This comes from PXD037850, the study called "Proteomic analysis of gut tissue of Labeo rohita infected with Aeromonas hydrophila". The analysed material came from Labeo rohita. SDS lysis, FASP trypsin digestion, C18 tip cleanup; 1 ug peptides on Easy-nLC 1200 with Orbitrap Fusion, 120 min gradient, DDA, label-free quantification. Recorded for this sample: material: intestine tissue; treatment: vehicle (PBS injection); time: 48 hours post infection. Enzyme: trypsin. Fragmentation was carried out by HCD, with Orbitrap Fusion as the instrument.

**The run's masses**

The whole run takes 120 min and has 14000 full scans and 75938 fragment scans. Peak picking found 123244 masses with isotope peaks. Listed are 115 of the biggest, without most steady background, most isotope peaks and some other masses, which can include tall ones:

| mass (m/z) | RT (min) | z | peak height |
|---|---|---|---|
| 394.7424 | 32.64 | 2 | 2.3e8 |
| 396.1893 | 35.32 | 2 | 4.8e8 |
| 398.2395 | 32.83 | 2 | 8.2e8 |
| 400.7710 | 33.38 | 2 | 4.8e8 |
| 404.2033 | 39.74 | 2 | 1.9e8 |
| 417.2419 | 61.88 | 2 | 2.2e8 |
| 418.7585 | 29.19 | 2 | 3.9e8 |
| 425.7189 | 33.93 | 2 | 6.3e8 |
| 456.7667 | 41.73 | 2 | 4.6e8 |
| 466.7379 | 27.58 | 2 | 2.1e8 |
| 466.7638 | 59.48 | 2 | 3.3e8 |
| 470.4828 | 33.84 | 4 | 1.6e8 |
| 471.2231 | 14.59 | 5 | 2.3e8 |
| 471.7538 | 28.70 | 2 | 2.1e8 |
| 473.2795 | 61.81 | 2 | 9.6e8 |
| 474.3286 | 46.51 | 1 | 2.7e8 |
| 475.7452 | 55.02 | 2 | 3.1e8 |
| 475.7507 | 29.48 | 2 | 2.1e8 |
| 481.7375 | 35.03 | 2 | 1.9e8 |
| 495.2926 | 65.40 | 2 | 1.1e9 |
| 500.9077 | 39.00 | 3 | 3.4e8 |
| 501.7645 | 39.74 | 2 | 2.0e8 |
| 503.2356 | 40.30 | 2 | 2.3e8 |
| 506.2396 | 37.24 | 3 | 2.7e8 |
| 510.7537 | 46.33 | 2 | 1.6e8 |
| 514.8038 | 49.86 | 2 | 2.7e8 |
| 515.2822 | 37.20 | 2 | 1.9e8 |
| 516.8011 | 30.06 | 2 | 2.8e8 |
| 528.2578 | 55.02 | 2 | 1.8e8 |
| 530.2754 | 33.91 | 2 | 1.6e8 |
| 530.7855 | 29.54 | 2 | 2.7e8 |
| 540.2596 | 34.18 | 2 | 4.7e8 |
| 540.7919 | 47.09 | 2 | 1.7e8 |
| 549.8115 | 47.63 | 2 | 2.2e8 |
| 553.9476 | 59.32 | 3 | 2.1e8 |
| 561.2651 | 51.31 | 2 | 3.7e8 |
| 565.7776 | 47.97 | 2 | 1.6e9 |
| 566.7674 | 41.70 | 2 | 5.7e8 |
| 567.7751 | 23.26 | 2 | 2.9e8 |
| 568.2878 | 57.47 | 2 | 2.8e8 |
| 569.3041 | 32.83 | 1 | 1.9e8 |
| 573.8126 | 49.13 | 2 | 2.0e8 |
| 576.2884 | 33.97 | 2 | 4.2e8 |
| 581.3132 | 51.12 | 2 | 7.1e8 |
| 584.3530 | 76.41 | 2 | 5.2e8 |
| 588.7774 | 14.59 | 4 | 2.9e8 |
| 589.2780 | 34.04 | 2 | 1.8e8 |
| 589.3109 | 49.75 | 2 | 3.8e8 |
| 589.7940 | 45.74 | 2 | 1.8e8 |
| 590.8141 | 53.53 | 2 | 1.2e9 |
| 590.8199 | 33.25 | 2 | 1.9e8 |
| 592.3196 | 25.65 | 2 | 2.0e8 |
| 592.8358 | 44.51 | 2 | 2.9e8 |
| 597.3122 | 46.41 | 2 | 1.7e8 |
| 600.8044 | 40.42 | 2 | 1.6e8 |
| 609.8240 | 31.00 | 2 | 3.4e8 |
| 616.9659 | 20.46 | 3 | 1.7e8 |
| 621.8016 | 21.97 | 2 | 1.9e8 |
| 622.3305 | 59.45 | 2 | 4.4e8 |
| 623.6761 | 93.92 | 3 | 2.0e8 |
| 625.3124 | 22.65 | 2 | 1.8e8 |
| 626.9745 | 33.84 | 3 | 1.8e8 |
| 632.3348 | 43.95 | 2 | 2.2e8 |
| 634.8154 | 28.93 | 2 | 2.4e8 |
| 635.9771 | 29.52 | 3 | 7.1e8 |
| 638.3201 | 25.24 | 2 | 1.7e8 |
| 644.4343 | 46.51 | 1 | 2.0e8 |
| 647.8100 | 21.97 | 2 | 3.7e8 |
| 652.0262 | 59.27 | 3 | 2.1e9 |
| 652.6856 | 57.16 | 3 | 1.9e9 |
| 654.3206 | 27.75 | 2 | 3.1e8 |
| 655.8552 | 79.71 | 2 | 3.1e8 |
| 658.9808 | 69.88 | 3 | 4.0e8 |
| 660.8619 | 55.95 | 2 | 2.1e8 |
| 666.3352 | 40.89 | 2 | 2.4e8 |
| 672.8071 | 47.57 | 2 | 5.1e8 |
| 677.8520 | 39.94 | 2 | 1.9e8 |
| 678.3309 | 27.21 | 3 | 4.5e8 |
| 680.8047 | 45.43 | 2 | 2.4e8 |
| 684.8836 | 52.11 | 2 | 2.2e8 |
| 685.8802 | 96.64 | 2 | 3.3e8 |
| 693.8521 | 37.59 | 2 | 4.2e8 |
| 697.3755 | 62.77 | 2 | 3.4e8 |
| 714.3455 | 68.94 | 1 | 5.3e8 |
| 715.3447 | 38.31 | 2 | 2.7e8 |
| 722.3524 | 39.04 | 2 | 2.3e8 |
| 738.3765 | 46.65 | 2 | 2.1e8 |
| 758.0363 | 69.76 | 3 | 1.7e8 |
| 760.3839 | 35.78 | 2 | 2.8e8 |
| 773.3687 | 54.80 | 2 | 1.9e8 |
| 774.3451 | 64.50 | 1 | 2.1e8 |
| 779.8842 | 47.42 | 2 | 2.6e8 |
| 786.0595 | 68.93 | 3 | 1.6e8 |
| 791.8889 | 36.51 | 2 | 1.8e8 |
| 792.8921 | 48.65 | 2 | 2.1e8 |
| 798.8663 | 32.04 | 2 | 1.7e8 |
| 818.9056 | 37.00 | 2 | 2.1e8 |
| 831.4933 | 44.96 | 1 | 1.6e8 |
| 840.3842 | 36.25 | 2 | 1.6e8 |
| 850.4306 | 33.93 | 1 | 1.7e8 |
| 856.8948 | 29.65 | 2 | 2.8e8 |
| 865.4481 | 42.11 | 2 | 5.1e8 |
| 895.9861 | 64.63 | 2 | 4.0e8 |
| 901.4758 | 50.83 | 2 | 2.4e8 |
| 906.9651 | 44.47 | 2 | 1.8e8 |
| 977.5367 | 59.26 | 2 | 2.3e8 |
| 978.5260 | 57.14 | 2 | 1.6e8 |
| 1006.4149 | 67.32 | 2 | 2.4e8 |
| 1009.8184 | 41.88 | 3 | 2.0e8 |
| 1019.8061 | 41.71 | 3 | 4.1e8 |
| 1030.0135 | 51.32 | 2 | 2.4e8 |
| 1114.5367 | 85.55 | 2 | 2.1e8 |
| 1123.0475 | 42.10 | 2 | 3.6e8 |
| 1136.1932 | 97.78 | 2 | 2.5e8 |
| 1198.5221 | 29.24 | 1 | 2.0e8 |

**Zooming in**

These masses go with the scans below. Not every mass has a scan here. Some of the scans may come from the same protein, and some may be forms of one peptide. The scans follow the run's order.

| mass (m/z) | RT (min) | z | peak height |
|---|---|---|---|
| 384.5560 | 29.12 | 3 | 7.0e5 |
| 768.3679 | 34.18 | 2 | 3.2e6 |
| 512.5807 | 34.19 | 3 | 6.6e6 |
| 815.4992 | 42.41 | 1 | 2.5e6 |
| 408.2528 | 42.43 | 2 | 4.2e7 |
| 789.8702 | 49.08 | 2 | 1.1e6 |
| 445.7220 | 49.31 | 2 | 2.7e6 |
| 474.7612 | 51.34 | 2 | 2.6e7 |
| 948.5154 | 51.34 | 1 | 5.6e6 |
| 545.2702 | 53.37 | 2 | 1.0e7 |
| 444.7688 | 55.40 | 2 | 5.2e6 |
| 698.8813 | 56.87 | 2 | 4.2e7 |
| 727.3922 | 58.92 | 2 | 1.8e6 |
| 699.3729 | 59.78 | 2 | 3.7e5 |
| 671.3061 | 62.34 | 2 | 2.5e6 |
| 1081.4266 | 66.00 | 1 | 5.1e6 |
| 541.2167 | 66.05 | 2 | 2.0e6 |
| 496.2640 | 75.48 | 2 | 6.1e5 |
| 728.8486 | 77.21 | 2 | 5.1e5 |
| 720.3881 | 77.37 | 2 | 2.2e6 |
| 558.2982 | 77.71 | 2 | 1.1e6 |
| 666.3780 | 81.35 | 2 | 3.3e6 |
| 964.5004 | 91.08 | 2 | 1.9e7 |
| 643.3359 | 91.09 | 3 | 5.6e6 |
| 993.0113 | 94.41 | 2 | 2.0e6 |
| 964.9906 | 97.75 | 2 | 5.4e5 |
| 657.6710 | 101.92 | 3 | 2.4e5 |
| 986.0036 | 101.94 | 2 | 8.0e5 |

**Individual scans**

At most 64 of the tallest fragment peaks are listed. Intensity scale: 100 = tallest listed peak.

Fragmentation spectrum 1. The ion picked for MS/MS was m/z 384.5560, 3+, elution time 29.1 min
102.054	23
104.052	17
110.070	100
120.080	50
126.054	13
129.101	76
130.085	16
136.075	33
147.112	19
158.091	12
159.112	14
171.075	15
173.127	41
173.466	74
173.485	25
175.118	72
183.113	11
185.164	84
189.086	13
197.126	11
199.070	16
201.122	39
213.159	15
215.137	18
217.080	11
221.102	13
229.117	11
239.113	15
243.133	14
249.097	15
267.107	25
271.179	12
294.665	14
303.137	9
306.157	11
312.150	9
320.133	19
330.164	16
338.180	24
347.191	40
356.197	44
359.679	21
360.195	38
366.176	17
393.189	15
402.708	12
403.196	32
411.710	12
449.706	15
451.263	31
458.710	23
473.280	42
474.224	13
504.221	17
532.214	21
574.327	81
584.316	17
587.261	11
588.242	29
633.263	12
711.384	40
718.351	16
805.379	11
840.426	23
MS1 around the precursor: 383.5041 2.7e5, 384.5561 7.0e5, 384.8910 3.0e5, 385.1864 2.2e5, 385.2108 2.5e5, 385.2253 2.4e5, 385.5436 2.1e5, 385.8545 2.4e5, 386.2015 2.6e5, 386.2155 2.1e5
Peptide: VIVEHTIGQR, 0.99
From: Transmembrane protein 200A-like (ROHU_015292, A0A498NPL1)
Peak annotations:
102.054: imm E
110.070: imm H
158.091: y1-NH3
175.118: y1
185.164: a2
213.159: b2
347.191: y6-H2O^2
356.197: y6^2
360.195: y3
366.176: int(VEH)
411.710: y7-H2O^2
473.280: y4
574.327: y5
711.384: y6
840.426: y7

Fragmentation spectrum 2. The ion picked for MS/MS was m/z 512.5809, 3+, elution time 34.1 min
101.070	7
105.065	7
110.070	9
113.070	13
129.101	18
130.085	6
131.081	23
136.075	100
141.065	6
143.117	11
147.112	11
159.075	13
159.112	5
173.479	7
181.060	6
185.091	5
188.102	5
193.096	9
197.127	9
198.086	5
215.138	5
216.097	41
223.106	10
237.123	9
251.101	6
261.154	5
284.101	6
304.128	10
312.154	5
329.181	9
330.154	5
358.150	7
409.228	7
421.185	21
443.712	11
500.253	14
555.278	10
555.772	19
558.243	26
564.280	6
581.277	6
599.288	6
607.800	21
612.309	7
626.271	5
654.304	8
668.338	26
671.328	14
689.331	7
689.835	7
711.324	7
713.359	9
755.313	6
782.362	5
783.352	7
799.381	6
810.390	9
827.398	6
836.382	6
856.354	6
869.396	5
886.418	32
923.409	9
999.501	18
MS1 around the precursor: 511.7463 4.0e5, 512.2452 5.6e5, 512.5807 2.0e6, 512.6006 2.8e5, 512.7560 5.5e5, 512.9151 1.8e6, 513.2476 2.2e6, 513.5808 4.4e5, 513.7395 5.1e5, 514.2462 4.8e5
Peptide: GTYSQLSQLHC[Carbamidomethyl]NK, 0.99
From: GATOR complex protein NPRL3 (ROHU_017592, A0A498NFT9)
Peak annotations:
101.070: imm Q
110.070: imm H
129.101: y1-H2O
130.085: y1-NH3
131.081: y2^2
136.075: imm Y
141.065: b2-H2O
147.112: y1
159.075: b2
188.102: int(SQ-CO)
198.086: int(SQ-H2O)
216.097: int(SQ)
223.106: int(YS-CO)
251.101: int(YS)
261.154: y2
304.128: b3-H2O
329.181: int(SQL)
421.185: y3
443.712: y7^2
500.253: y8^2
555.278: y9-H2O^2
555.772: y9-NH3^2
558.243: y4
564.280: y9^2
599.288: y10-NH3^2
607.800: y10^2
654.304: y5-NH3
671.328: y5
689.331: y11^2
689.835: y11^2 M+1
782.362: y6-NH3
799.381: y6
869.396: y7-NH3
886.418: y7
999.501: y8

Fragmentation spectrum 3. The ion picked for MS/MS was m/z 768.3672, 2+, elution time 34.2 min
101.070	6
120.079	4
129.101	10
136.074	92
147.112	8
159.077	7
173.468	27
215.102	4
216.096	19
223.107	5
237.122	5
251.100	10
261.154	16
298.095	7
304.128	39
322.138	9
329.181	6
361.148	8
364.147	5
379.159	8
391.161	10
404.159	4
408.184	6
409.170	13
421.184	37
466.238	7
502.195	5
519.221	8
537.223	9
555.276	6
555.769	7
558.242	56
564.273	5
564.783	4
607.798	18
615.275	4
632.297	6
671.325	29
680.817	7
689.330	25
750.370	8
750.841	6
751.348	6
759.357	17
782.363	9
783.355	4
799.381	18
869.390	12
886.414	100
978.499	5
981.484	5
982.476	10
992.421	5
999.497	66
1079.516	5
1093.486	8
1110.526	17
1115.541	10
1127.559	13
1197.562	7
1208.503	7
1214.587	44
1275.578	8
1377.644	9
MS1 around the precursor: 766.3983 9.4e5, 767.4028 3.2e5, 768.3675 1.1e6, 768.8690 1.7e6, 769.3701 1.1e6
The same neutral mass as scan 2, at another charge and at about the same time. The peaks in common include scan 2's y3, y4, y5, y6, y7, y8, y10^2 and y11^2.
Peptide: GTYSQLSQLHC[Carbamidomethyl]NK, 0.99
From: GATOR complex protein NPRL3 (ROHU_017592, A0A498NFT9)
Peak annotations:
101.070: imm Q
129.101: y1-H2O
136.074: imm Y
147.112: y1
159.077: b2
216.096: int(SQ)
223.107: int(YS-CO)
251.100: int(YS)
261.154: y2
298.095: int(HC[Carbamidomethyl])
304.128: b3-H2O
322.138: b3
329.181: int(SQL)
361.148: int(YSQ-H2O)
379.159: int(YSQ)
391.161: b4-H2O
404.159: y3-NH3
409.170: b4
421.184: y3
466.238: int(SQLH)
519.221: b5-H2O
537.223: b5
555.276: y9-H2O^2
555.769: y9-NH3^2
558.242: y4
607.798: y10^2
632.297: b6-H2O
671.325: y5
680.817: y11-NH3^2
689.330: y11^2
759.357: parent-H2O^2
782.363: y6-NH3
799.381: y6
869.390: y7-NH3
886.414: y7
981.484: y8-H2O
982.476: y8-NH3
999.497: y8
1110.526: y9-NH3
1115.541: b10
1127.559: y9
1197.562: y10-NH3
1214.587: y10
1275.578: b11
1377.644: y11

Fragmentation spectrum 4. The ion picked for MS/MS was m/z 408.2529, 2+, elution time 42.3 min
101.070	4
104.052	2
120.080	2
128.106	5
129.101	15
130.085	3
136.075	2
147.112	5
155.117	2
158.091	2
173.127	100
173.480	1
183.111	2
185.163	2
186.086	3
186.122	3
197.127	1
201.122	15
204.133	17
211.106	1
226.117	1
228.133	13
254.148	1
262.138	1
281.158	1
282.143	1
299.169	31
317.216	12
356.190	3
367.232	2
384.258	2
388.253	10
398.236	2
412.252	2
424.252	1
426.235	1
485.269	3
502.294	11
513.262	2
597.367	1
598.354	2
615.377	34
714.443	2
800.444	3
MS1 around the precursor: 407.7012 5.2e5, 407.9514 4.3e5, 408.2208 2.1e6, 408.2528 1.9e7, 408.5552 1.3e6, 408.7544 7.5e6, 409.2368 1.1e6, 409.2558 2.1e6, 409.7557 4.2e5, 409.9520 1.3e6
Peptide: TVLNALGK, 0.99
From: GATOR complex protein NPRL3 (ROHU_017592, A0A498NFT9)
Peak annotations:
129.101: y1-H2O
130.085: y1-NH3
147.112: y1
158.091: int(NA-CO)
173.127: a2
183.111: b2-H2O
186.086: int(NA)
186.122: y2-H2O
201.122: b2
204.133: y2
228.133: int(LN)
299.169: int(LNA)
317.216: y3
356.190: int(NALG)
388.253: y4
398.236: int(VLNA)
412.252: int(LNAL)
485.269: y5-NH3
502.294: y5
598.354: y6-NH3
615.377: y6
714.443: y7

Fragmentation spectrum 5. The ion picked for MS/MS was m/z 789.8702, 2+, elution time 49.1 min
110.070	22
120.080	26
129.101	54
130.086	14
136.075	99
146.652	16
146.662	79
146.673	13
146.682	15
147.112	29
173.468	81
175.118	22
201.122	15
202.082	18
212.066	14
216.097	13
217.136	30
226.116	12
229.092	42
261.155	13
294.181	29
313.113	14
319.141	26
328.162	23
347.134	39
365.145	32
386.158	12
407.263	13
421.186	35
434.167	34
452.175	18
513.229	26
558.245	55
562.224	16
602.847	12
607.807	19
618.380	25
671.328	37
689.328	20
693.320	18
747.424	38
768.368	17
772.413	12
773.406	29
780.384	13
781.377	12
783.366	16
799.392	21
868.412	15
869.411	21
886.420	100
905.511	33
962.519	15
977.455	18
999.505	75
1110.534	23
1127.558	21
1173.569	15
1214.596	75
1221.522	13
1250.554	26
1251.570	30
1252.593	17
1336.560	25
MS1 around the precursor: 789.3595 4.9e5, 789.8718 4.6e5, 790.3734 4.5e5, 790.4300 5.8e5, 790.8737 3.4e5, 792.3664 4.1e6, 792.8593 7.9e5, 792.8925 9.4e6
Against scan 2, the neutral mass is about 43.00 Da heavier. Recurring here: that scan's y3, y4, y5, y6, y7, y8, y10^2 and y11^2. Shifted by that mass: scan 2's b2 to 202.082.
Peptide: [Carbamyl]-GTYSQLSQLHC[Carbamidomethyl]NK, 0.85 / none of these, 0.15
From: GATOR complex protein NPRL3 (ROHU_017592, A0A498NFT9)
Peak annotations:
110.070: imm H
129.101: y1-H2O
130.086: y1-NH3
136.075: imm Y
147.112: y1
201.122: int(LS)
202.082: b2
216.097: int(SQ)
261.155: y2
347.134: b3-H2O
365.145: b3
421.186: y3
434.167: b4-H2O
452.175: b4
558.245: y4
562.224: b5-H2O
607.807: y10^2
671.328: y5
689.328: y11^2
693.320: b6
799.392: y6
868.412: y7-H2O
886.420: y7
999.505: y8
1110.534: y9-NH3
1127.558: y9
1214.596: y10

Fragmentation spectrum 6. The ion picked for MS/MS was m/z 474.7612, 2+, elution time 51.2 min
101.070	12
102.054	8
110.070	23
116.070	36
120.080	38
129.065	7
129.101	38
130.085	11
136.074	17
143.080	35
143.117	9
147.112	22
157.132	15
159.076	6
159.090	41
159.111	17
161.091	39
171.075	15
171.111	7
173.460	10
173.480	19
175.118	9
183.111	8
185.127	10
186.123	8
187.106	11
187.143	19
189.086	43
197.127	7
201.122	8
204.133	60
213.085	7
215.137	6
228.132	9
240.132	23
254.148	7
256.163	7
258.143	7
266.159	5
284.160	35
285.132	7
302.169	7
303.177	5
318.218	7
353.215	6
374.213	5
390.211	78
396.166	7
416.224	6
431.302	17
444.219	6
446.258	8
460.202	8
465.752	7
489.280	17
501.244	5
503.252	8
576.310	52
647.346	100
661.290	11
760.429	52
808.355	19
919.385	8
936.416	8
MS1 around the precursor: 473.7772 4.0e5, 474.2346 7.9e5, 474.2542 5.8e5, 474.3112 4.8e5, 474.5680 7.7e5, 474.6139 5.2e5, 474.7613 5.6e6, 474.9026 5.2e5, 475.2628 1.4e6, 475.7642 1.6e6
Peptide: STIASVWGK, 0.99
From: GATOR complex protein NPRL3 (ROHU_017592, A0A498NFT9)
Peak annotations:
129.101: y1-H2O
130.085: y1-NH3
147.112: y1
157.132: int(IA-CO)
159.076: int(AS)
159.090: imm W
161.091: a2
171.075: b2-H2O
185.127: int(IA)
186.123: y2-H2O
187.106: y2-NH3
187.143: int(TI-CO)
189.086: b2
197.127: int(TI-H2O)
204.133: y2
215.137: int(TI)
240.132: int(ASV-H2O)
258.143: int(ASV)
284.160: b3-H2O
302.169: b3
390.211: y3
444.219: int(ASVW)
465.752: parent-H2O^2
489.280: y4
576.310: y5
647.346: y6
760.429: y7
Another precursor seems to contribute: GAVASVQFDDFHK, charge 3, m/z 474.23; its peaks: b2 129.065, b3 228.132, y5 661.290, y6 808.355, y7 936.416

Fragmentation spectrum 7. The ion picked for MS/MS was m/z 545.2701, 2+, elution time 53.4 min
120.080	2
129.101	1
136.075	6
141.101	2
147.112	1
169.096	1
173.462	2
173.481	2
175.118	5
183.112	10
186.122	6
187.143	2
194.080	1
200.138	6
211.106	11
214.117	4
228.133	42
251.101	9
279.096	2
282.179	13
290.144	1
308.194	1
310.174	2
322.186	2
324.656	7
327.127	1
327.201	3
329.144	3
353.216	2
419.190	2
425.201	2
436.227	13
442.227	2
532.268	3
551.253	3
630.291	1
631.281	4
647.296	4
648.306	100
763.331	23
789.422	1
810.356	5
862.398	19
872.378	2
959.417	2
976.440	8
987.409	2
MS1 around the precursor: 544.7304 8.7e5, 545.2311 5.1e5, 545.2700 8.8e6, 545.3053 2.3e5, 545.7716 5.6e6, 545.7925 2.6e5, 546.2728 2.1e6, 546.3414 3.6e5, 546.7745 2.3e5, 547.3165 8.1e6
Peptide: LNVDPDNFR, 0.99
From: GATOR complex protein NPRL3 (ROHU_017592, A0A498NFT9)
Peak annotations:
120.080: imm F
175.118: y1
186.122: int(NV-CO)
200.138: a2
211.106: b2-NH3
214.117: int(NV)
228.133: b2
310.174: b3-NH3
322.186: y2
324.656: y5^2
327.127: int(PDN)
327.201: b3
329.144: int(NVD)
425.201: b4-NH3
436.227: y3
442.227: b4
551.253: y4
630.291: y5-H2O
631.281: y5-NH3
648.306: y5
763.331: y6
862.398: y7
959.417: y8-NH3
976.440: y8

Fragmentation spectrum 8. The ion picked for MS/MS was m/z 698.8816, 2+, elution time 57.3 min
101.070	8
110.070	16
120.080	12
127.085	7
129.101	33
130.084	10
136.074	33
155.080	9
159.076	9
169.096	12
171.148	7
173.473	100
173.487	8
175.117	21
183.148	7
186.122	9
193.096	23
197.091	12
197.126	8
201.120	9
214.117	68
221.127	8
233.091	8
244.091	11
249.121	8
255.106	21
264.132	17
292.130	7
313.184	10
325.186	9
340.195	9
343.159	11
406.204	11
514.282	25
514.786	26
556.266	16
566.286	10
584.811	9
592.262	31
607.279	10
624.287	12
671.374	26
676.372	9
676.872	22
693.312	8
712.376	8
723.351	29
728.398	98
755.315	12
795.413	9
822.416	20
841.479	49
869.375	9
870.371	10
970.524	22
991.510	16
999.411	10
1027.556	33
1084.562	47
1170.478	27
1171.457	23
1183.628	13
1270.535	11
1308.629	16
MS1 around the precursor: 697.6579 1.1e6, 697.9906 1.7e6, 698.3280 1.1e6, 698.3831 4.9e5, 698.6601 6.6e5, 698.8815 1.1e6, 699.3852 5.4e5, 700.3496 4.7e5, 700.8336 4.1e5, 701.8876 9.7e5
Peptide: VNVNEIGPQTLGR, 0.99
From: GATOR complex protein NPRL3 (ROHU_017592, A0A498NFT9)
Peak annotations:
101.070: imm Q
175.117: y1
186.122: a2
197.091: b2-NH3
214.117: b2
313.184: b3
343.159: int(VNE)
556.266: b5
671.374: y6
728.398: y7
841.479: y8
970.524: y9
1084.562: y10
1183.628: y11

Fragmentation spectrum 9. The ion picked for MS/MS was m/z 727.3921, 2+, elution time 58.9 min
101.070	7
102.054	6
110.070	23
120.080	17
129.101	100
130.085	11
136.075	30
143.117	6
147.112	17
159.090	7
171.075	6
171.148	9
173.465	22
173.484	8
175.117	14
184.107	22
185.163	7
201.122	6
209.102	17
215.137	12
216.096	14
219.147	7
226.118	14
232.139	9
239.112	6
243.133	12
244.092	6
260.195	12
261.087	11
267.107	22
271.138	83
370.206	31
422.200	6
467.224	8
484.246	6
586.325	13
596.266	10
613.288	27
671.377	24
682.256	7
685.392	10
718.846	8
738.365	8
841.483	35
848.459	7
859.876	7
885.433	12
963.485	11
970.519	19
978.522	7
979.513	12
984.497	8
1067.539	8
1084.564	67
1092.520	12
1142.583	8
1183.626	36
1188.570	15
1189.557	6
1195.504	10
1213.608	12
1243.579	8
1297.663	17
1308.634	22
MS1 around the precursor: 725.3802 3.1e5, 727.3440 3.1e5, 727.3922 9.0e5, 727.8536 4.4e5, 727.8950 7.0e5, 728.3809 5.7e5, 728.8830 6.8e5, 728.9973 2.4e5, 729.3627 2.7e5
Relative to scan 8, this peptide measures about 57.02 Da heavier. Recurring here: that scan's y1, y6, y8, y9, y10 and y11. Shifted by that mass: that scan's b2 to 271.138, b3 to 370.206, b5 to 613.288.
Peptide: [Carbamidomethyl]-VNVNEIGPQTLGR, 0.80 / none of these, 0.20
From: GATOR complex protein NPRL3 (ROHU_017592, A0A498NFT9), if the peptide is right
Peak annotations:
101.070: imm Q
102.054: imm E
129.101: a1
175.117: y1
215.137: int(TL)
216.096: int(NE-CO)
226.118: int(PQ)
232.139: y2
243.133: int(EI)
244.092: int(NE)
271.138: b2
370.206: b3
467.224: b4-NH3
484.246: b4
596.266: b5-NH3
613.288: b5
671.377: y6
841.483: y8
970.519: y9
1067.539: y10-NH3
1084.564: y10
1092.520: b10-NH3
1183.626: y11
1297.663: y12

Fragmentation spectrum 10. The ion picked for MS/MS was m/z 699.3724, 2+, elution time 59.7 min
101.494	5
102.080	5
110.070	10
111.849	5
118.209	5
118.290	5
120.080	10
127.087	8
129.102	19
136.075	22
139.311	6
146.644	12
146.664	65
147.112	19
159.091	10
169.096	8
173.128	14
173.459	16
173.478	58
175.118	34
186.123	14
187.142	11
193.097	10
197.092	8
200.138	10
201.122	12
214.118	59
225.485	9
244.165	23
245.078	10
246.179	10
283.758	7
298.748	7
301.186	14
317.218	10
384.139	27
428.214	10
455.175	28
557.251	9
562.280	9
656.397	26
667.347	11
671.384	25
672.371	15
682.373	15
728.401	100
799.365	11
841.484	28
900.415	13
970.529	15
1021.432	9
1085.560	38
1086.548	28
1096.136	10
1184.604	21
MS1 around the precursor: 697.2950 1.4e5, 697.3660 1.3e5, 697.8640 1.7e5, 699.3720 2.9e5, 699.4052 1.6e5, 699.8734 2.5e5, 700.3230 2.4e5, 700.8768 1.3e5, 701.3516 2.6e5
Relative to scan 8, the neutral mass is about 0.98 Da heavier. Shared peaks include that scan's b2, y1, y6, y7, y8 and y9. Moved by the same mass: scan 8's b5 to 557.251, y10 to 1085.560.
Peptide: VNVN[Deamidated]EIGPQTLGR, 0.99
From: GATOR complex protein NPRL3 (ROHU_017592, A0A498NFT9)
Peak annotations:
175.118: y1
186.123: a2
197.092: b2-NH3
214.118: b2
428.214: b4
557.251: b5
671.384: y6
728.401: y7
841.484: y8
970.529: y9
1085.560: y10

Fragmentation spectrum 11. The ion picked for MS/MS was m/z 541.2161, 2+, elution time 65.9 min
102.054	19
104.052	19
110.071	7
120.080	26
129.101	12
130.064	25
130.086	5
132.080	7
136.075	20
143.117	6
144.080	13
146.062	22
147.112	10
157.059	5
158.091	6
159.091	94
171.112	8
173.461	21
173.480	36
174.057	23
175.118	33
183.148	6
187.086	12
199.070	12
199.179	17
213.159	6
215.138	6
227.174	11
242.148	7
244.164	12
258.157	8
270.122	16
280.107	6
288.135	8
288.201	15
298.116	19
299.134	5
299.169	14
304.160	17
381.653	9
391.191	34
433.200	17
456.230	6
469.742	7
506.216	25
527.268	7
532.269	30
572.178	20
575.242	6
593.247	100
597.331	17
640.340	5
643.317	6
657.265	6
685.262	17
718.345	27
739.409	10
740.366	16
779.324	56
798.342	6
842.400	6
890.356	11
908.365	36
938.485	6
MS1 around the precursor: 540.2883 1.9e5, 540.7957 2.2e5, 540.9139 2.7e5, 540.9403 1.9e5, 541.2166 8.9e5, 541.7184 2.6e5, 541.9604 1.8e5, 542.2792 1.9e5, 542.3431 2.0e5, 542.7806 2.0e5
Peptide: [Acetyl]-MEWSDSER, 0.99
From: GATOR complex protein NPRL3 (ROHU_017592, A0A498NFT9)
Peak annotations:
102.054: imm E
104.052: imm M
146.062: a1
158.091: y1-NH3
159.091: imm W
174.057: b1
175.118: y1
304.160: y2
381.653: y6-NH3^2
391.191: y3
506.216: y4
575.242: y5-H2O
593.247: y5
779.324: y6
890.356: y7-H2O
908.365: y7

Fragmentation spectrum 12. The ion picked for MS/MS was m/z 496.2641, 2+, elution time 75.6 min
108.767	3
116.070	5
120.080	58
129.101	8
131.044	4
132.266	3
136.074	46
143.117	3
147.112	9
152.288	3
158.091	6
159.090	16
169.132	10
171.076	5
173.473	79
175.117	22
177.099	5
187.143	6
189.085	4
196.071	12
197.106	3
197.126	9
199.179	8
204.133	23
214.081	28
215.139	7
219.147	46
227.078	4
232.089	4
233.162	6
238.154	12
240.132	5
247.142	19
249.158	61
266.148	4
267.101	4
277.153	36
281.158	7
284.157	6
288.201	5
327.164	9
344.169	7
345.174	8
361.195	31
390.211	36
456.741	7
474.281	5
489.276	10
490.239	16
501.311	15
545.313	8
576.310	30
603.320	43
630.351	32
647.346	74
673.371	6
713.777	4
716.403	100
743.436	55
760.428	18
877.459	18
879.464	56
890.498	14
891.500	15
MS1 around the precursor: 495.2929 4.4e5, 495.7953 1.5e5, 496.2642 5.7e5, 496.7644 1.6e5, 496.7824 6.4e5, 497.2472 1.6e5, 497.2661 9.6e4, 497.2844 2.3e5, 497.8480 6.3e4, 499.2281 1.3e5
Relative to scan 6, this peptide measures about 43.01 Da heavier. Shared peaks include scan 6's y1, y2, y3, y4, y5, y6 and y7. Shifted by that mass: scan 6's b2 to 232.089, b3 to 345.174.
Peptide: [Carbamyl]-STIASVWGK, 0.80 / none of these, 0.20
From: GATOR complex protein NPRL3 (ROHU_017592, A0A498NFT9), if the peptide is right
Peak annotations:
129.101: y1-H2O
131.044: b1
147.112: y1
159.090: imm W
204.133: y2
214.081: b2-H2O
232.089: b2
327.164: b3-H2O
345.174: b3
390.211: y3
489.276: y4
576.310: y5
647.346: y6
760.428: y7

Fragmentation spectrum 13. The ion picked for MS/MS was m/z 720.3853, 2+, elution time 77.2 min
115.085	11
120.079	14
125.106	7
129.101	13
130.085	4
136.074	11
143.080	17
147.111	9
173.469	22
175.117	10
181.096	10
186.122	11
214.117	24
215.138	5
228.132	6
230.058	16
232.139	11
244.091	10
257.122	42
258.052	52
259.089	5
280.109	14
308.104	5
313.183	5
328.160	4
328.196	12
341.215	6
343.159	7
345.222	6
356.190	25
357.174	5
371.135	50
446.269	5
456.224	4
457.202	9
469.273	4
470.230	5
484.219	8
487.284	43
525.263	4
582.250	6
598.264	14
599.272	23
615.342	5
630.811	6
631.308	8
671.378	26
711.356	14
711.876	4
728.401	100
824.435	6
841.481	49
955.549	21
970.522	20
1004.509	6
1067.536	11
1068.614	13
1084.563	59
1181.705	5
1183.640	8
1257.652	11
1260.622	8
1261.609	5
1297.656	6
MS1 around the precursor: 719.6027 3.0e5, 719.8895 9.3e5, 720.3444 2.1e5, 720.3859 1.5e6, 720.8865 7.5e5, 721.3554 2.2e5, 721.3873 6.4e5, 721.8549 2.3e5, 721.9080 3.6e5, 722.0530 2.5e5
Relative to scan 8, the neutral mass is about 43.01 Da heavier. Shared peaks include scan 8's y1, y6, y7, y8, y9, y10 and y11. Shifted by that mass: that scan's b2 to 257.122, b3 to 356.190, b5 to 599.272.
Peptide: [Carbamyl]-VNVNEIGPQTLGR, 0.85 / none of these, 0.15
From: GATOR complex protein NPRL3 (ROHU_017592, A0A498NFT9)
Peak annotations:
115.085: a1
143.080: b1
175.117: y1
186.122: int(NV-CO)
214.117: int(NV)
215.138: int(TL)
232.139: y2
244.091: int(NE)
257.122: b2
328.160: int(NVN)
328.196: a3
343.159: int(VNE)
345.222: y3
356.190: b3
357.174: int(NEI)
446.269: y4
457.202: int(NVNE)
470.230: b4
582.250: b5-NH3
599.272: b5
671.378: y6
728.401: y7
841.481: y8
970.522: y9
1067.536: y10-NH3
1084.563: y10
1183.640: y11

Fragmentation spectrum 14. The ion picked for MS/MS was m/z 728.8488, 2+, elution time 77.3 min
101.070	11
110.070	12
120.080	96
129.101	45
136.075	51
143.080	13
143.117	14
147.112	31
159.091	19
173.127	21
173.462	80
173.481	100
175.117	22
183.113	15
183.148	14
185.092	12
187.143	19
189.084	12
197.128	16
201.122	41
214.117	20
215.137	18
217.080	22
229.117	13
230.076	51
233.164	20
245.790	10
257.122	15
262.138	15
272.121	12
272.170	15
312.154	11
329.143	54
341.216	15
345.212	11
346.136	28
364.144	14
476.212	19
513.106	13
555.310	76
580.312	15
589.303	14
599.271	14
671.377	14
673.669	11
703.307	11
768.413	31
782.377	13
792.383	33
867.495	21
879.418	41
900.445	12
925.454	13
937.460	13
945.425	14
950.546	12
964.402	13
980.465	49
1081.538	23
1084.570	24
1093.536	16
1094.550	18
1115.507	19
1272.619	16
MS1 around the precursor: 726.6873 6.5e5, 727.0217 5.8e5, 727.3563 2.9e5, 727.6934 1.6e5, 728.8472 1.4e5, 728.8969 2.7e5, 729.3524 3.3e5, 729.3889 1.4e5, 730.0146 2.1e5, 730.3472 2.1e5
Peptide: DTFLTSPDELYR, 0.99
From: Activator of 90 kDa heat shock protein ATPase homolog 1 (ROHU_030070, A0A498LWW5)
Peak annotations:
120.080: imm F
136.075: imm Y
175.117: y1
189.084: a2
217.080: b2
346.136: b3-H2O
364.144: b3
580.312: y4
792.383: y6
879.418: y7
980.465: y8
1093.536: y9

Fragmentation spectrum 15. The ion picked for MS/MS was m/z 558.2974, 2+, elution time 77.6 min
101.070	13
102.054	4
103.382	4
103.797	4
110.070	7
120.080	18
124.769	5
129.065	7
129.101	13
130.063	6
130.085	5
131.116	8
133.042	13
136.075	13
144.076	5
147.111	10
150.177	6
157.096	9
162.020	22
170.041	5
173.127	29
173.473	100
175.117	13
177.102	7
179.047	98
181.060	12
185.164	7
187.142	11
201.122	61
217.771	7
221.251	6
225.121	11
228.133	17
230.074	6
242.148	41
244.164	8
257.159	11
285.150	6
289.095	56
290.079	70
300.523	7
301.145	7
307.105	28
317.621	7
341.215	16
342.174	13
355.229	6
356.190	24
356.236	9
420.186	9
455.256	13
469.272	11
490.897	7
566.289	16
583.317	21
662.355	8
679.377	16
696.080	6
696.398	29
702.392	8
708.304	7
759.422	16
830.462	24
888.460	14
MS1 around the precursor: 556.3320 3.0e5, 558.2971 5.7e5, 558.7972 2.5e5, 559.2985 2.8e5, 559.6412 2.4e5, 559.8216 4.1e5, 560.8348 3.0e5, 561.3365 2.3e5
Peptide: LQNLNLLQC[Carbamidomethyl], 0.95
From: NADH-ubiquinone oxidoreductase chain 4L (ND4L, I3PAL0)
Peak annotations:
101.070: imm Q
133.042: imm C(cam)
179.047: y1
225.121: b2-NH3
242.148: b2
289.095: y2-H2O
290.079: y2-NH3
307.105: y2
341.215: int(LNL)
342.174: int(NLN)
355.229: int(LLQ)
356.190: b3
420.186: y3
455.256: int(NLNL)
469.272: b4
566.289: b5-NH3
583.317: b5
679.377: b6-NH3
696.398: b6

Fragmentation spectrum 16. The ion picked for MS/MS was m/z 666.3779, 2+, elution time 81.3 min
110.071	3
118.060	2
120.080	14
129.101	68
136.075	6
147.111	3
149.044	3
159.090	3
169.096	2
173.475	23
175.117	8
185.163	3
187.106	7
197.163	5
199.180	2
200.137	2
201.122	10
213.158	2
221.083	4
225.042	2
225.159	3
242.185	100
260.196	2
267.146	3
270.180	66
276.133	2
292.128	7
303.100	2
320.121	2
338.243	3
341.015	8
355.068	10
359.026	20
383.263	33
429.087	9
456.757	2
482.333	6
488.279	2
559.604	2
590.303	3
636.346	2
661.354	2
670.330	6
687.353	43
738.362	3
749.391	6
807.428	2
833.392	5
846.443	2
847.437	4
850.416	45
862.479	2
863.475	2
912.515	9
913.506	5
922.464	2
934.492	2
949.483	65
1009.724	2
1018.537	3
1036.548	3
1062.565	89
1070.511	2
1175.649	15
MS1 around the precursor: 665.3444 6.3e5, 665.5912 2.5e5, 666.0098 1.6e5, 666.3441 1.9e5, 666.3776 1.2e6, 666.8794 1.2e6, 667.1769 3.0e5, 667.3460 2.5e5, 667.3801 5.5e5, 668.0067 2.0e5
Peptide: [Carbamidomethyl]-VLIVYPWTQR, 0.85 / none of these, 0.15
From: GATOR complex protein NPRL3 (ROHU_017592, A0A498NFT9)
Peak annotations:
129.101: a1
136.075: imm Y
159.090: imm W
175.117: y1
185.163: int(IV-CO)
213.158: int(IV)
242.185: a2
270.180: b2
383.263: b3
482.333: b4
590.303: y4
670.330: y5-NH3
687.353: y5
833.392: y6-NH3
850.416: y6
949.483: y7
1062.565: y8
1175.649: y9

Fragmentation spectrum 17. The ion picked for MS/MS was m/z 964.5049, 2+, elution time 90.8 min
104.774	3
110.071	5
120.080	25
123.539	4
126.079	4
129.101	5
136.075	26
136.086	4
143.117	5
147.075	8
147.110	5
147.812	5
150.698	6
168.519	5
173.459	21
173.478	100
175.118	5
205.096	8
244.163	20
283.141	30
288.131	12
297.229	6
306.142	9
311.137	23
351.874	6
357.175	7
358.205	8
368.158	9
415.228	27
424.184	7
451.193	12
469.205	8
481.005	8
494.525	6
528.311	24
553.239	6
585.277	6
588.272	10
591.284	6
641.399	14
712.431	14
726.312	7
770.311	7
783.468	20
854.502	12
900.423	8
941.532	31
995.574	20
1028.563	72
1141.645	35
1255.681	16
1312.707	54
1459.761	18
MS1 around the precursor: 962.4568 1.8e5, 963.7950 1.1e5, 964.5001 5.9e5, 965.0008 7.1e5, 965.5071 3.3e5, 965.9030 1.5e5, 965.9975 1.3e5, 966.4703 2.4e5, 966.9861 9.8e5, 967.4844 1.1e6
Peptide: YFGTFGNLSSAAAILGNPK, 0.90
From: GATOR complex protein NPRL3 (ROHU_017592, A0A498NFT9)
Peak annotations:
120.080: imm F
129.101: y1-H2O
136.075: imm Y
147.110: y1
205.096: int(FG)
244.163: y2
283.141: a2
288.131: int(FGT-H2O)
306.142: int(FGT)
311.137: b2
358.205: y3
368.158: b3
415.228: y4
451.193: b4-H2O
469.205: b4
528.311: y5
641.399: y6
712.431: y7
770.311: b7-NH3
783.468: y8
854.502: y9
900.423: b8
941.532: y10
1028.563: y11
1141.645: y12
1255.681: y13
1312.707: y14
1459.761: y15

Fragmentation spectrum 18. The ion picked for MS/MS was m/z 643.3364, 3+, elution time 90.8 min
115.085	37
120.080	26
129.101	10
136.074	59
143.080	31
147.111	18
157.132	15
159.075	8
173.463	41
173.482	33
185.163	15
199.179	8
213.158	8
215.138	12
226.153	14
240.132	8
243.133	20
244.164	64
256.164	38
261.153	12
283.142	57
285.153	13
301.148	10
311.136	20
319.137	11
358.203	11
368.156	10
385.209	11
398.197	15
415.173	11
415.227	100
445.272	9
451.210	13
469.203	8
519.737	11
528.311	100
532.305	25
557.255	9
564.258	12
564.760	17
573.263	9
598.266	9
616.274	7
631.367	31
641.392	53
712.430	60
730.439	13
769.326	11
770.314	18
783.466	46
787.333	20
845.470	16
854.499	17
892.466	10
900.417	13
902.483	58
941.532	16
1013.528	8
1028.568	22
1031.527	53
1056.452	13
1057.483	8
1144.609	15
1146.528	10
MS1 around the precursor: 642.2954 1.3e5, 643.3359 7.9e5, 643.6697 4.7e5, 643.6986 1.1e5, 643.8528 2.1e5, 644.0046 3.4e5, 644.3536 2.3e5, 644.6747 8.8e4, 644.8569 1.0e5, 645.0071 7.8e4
Same neutral mass as scan 17, in a different charge state and at about the same time. Recurring here: scan 17's y4, y5, y6, y7, y8, y9, y10 and y11.
Peptide: YFGTFGNLSSAAAILGNPK, 0.99
From: GATOR complex protein NPRL3 (ROHU_017592, A0A498NFT9)
Peak annotations:
115.085: int(AA-CO)
120.080: imm F
129.101: y1-H2O
136.074: imm Y
143.080: int(AA)
147.111: y1
159.075: int(GT)
226.153: y2-H2O
244.164: y2
256.164: int(AAI)
283.142: a2
285.153: int(GNL)
301.148: int(SAAA)
311.136: b2
319.137: int(FGN)
358.203: y3
368.156: b3
398.197: y4-NH3
415.227: y4
469.203: b4
528.311: y5
598.266: b5-H2O
616.274: b5
641.392: y6
712.430: y7
769.326: b7-H2O
770.314: b7-NH3
783.466: y8
787.333: b7
854.499: y9
900.417: b8
941.532: y10
1028.568: y11

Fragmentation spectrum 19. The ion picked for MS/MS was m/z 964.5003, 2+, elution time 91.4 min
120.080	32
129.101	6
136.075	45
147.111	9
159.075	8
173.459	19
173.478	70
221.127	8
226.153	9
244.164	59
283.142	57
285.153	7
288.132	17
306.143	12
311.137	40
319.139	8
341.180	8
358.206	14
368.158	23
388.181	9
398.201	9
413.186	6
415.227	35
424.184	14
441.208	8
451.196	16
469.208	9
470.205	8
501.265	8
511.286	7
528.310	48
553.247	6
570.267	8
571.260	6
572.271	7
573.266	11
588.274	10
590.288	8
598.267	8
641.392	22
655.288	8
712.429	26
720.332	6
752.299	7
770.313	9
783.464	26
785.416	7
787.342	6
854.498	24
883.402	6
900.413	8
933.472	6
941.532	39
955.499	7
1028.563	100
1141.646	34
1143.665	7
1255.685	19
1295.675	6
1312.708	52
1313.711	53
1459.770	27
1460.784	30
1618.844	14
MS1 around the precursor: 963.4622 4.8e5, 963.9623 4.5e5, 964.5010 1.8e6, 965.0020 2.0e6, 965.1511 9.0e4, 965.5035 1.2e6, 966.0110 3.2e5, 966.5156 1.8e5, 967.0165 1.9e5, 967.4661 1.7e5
The same neutral mass as scan 18, in a different charge state. Shared peaks include that scan's y4, y5, y6, y7, y8, y9, y10 and y11.
Peptide: YFGTFGNLSSAAAILGNPK, 0.99
From: GATOR complex protein NPRL3 (ROHU_017592, A0A498NFT9)
Peak annotations:
120.080: imm F
129.101: y1-H2O
136.075: imm Y
147.111: y1
159.075: int(GT)
226.153: y2-H2O
244.164: y2
283.142: a2
285.153: int(GNL)
288.132: int(FGT-H2O)
306.143: int(FGT)
311.137: b2
319.139: int(FGN)
341.180: y3-NH3
358.206: y3
368.158: b3
398.201: y4-NH3
415.227: y4
441.208: a4
451.196: b4-H2O
469.208: b4
511.286: y5-NH3
528.310: y5
598.267: b5-H2O
641.392: y6
655.288: b6-H2O
712.429: y7
770.313: b7-NH3
783.464: y8
787.342: b7
854.498: y9
900.413: b8
941.532: y10
1028.563: y11
1141.646: y12
1255.685: y13
1295.675: y14-NH3
1312.708: y14
1313.711: y14 M+1
1459.770: y15
1460.784: y15 M+1

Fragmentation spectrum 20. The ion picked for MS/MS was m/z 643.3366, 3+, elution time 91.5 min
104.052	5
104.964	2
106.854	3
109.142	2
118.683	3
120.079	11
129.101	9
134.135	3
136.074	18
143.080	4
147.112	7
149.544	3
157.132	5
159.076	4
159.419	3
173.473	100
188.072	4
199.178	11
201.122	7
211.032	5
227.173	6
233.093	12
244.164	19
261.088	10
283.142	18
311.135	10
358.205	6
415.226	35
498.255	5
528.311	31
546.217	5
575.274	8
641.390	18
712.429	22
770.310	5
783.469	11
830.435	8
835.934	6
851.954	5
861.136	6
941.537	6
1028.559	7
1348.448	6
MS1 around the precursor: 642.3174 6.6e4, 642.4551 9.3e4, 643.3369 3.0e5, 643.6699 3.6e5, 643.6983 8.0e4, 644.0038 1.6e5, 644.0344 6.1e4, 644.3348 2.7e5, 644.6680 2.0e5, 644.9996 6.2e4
The same precursor as scan 18. Shared peaks include that scan's y3, y4, y5, y6, y7, y8, y10 and y11.
Peptide: YFGTFGNLSSAAAILGNPK, 0.99
From: GATOR complex protein NPRL3 (ROHU_017592, A0A498NFT9)
Peak annotations:
120.079: imm F
129.101: y1-H2O
136.074: imm Y
143.080: int(AA)
147.112: y1
159.076: int(GT)
199.178: int(IL-CO)
201.122: int(LS)
227.173: int(IL)
244.164: y2
283.142: a2
311.135: b2
358.205: y3
415.226: y4
528.311: y5
641.390: y6
712.429: y7
770.310: b7-NH3
783.469: y8
941.537: y10
1028.559: y11

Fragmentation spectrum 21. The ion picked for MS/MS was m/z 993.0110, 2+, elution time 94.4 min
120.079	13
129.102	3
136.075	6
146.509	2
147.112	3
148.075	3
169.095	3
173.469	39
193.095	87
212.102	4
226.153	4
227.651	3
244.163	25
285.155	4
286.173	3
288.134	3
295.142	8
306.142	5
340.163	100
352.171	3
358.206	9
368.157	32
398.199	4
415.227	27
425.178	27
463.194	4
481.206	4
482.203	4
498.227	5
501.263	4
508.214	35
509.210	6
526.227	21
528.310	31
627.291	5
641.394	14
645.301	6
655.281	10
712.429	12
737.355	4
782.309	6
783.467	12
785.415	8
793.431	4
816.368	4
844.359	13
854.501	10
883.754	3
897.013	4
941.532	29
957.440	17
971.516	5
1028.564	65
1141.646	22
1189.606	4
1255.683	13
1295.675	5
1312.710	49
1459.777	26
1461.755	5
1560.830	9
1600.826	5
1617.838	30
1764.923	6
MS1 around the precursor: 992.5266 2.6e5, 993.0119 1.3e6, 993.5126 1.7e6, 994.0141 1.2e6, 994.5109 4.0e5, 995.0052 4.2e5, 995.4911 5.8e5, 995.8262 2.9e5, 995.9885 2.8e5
Against scan 17, the neutral mass is about 57.01 Da heavier. Recurring here: that scan's y8, y9, y10, y11, y12, y13, y14 and y15. Moved by the same mass: scan 17's b2 to 368.157, b3 to 425.178, b4 to 526.227, b8 to 957.440.
Peptide: [Carbamidomethyl]-YFGTFGNLSSAAAILGNPK, 0.85 / none of these, 0.15
From: GATOR complex protein NPRL3 (ROHU_017592, A0A498NFT9)
Peak annotations:
120.079: imm F
129.102: y1-H2O
136.075: imm Y
147.112: y1
193.095: a1
212.102: int(NP)
226.153: y2-H2O
244.163: y2
285.155: int(GNL)
288.134: int(FGT-H2O)
306.142: int(FGT)
340.163: a2
358.206: y3
368.157: b2
398.199: y4-NH3
415.227: y4
425.178: b3
498.227: a4
508.214: b4-H2O
526.227: b4
528.310: y5
641.394: y6
655.281: b5-H2O
712.429: y7
783.467: y8
844.359: b7
854.501: y9
941.532: y10
957.440: b8
1028.564: y11
1141.646: y12
1255.683: y13
1295.675: y14-NH3
1312.710: y14
1459.777: y15
1560.830: y16
1600.826: y17-NH3
1617.838: y17
1764.923: y18

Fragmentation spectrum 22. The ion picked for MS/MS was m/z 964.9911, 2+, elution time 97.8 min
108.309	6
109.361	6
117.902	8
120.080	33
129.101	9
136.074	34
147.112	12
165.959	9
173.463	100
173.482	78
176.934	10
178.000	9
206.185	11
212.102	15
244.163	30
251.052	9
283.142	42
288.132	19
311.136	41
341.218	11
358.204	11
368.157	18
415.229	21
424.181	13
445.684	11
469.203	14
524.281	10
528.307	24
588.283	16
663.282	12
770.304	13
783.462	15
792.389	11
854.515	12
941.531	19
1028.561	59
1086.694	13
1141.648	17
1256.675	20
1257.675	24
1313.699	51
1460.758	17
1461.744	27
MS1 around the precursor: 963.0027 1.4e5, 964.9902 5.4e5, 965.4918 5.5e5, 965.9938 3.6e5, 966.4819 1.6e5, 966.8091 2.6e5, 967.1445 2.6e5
Compared with scan 17, this peptide measures about 0.97 Da heavier. Recurring here: that scan's y2, y3, y4, y5, y8, y10, y11 and y12. Shifted by that mass: scan 17's y13 to 1256.675, y14 to 1313.699, y15 to 1460.758.
Peptide: YFGTFGN[Deamidated]LSSAAAILGNPK, 0.99
From: GATOR complex protein NPRL3 (ROHU_017592, A0A498NFT9)
Peak annotations:
120.080: imm F
129.101: y1-H2O
136.074: imm Y
147.112: y1
212.102: int(NP)
244.163: y2
283.142: a2
311.136: b2
358.204: y3
368.157: b3
415.229: y4
469.203: b4
528.307: y5
770.304: b7-H2O
783.462: y8
941.531: y10
1028.561: y11
1141.648: y12
1256.675: y13
1257.675: y13 M+1
1313.699: y14
1460.758: y15

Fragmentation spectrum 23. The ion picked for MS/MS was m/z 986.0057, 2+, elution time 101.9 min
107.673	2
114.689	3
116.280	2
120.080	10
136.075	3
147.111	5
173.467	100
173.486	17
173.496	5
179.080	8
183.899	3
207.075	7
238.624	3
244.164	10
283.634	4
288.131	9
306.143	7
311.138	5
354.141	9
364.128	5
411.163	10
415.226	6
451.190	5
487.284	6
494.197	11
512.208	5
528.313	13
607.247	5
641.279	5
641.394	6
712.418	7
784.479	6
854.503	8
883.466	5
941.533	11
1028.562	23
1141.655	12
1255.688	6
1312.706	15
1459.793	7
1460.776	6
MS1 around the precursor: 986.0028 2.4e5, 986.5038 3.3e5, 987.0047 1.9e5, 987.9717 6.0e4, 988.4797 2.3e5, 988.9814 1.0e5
Compared with scan 21, the neutral mass is about 14.01 Da lighter. The peaks in common include that scan's y6, y9, y10, y11, y12, y13, y14 and y15. Shifted by that mass: scan 21's b2 to 354.141, b3 to 411.163, b4 to 512.208.
Peptide: [Carbamyl]-YFGTFGNLSSAAAILGNPK, 0.85 / none of these, 0.15
From: GATOR complex protein NPRL3 (ROHU_017592, A0A498NFT9)
Peak annotations:
120.080: imm F
136.075: imm Y
147.111: y1
179.080: a1
207.075: b1
244.164: y2
288.131: int(FGT-H2O)
306.143: int(FGT)
354.141: b2
411.163: b3
415.226: y4
494.197: b4-H2O
512.208: b4
528.313: y5
641.394: y6
854.503: y9
941.533: y10
1028.562: y11
1141.655: y12
1255.688: y13
1312.706: y14
1459.793: y15

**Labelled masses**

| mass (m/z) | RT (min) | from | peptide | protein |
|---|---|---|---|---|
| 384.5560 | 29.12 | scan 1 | VIVEHTIGQR | Transmembrane protein 200A-like (A0A498NPL1) |
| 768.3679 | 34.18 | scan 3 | GTYSQLSQLHC[Carbamidomethyl]NK | GATOR complex protein NPRL3 (A0A498NFT9) |
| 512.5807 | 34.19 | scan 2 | GTYSQLSQLHC[Carbamidomethyl]NK | GATOR complex protein NPRL3 (A0A498NFT9) |
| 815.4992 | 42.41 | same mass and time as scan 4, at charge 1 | TVLNALGK | GATOR complex protein NPRL3 (A0A498NFT9) |
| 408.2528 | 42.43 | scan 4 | TVLNALGK | GATOR complex protein NPRL3 (A0A498NFT9) |
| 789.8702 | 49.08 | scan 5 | [Carbamyl]-GTYSQLSQLHC[Carbamidomethyl]NK | GATOR complex protein NPRL3 (A0A498NFT9) |
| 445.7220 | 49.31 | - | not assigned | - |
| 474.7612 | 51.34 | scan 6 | STIASVWGK | GATOR complex protein NPRL3 (A0A498NFT9) |
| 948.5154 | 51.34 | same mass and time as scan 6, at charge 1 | STIASVWGK | GATOR complex protein NPRL3 (A0A498NFT9) |
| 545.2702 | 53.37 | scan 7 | LNVDPDNFR | GATOR complex protein NPRL3 (A0A498NFT9) |
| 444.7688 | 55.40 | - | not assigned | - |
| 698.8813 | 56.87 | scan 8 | VNVNEIGPQTLGR | GATOR complex protein NPRL3 (A0A498NFT9) |
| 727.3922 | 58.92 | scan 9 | [Carbamidomethyl]-VNVNEIGPQTLGR (uncertain) | GATOR complex protein NPRL3 (A0A498NFT9), if the peptide is right |
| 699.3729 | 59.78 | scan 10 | VNVN[Deamidated]EIGPQTLGR | GATOR complex protein NPRL3 (A0A498NFT9) |
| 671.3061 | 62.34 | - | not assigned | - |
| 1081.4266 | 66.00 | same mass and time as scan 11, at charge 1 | [Acetyl]-MEWSDSER | GATOR complex protein NPRL3 (A0A498NFT9) |
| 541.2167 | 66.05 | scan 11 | [Acetyl]-MEWSDSER | GATOR complex protein NPRL3 (A0A498NFT9) |
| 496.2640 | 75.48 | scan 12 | [Carbamyl]-STIASVWGK (uncertain) | GATOR complex protein NPRL3 (A0A498NFT9), if the peptide is right |
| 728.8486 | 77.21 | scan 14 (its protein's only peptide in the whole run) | DTFLTSPDELYR | Activator of 90 kDa heat shock protein ATPase homolog 1 (A0A498LWW5) (rests on one peptide) |
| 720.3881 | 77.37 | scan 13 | [Carbamyl]-VNVNEIGPQTLGR | GATOR complex protein NPRL3 (A0A498NFT9) |
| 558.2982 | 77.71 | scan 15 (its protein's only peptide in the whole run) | LQNLNLLQC[Carbamidomethyl] | ND4L (rests on one peptide) |
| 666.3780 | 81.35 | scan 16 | [Carbamidomethyl]-VLIVYPWTQR | GATOR complex protein NPRL3 (A0A498NFT9) |
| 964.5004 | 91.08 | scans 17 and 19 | YFGTFGNLSSAAAILGNPK | GATOR complex protein NPRL3 (A0A498NFT9) |
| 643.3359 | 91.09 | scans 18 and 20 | YFGTFGNLSSAAAILGNPK | GATOR complex protein NPRL3 (A0A498NFT9) |
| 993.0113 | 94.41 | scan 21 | [Carbamidomethyl]-YFGTFGNLSSAAAILGNPK | GATOR complex protein NPRL3 (A0A498NFT9) |
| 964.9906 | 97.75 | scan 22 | YFGTFGN[Deamidated]LSSAAAILGNPK | GATOR complex protein NPRL3 (A0A498NFT9) |
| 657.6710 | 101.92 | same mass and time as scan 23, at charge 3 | [Carbamyl]-YFGTFGNLSSAAAILGNPK | GATOR complex protein NPRL3 (A0A498NFT9) |
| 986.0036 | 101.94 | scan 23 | [Carbamyl]-YFGTFGNLSSAAAILGNPK | GATOR complex protein NPRL3 (A0A498NFT9) |

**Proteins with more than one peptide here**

- Scans 2, 3, 4, 5, 6, 7, 8, 10, 11, 13, 16, 17, 18, 19, 20, 21, 22 and 23: 8 peptides of GATOR complex protein NPRL3 (ROHU_017592, A0A498NFT9). These scans cover residues 1-59, 66-73 and 83-104 of its 655 residues. Scans 9 and 12 may belong here too.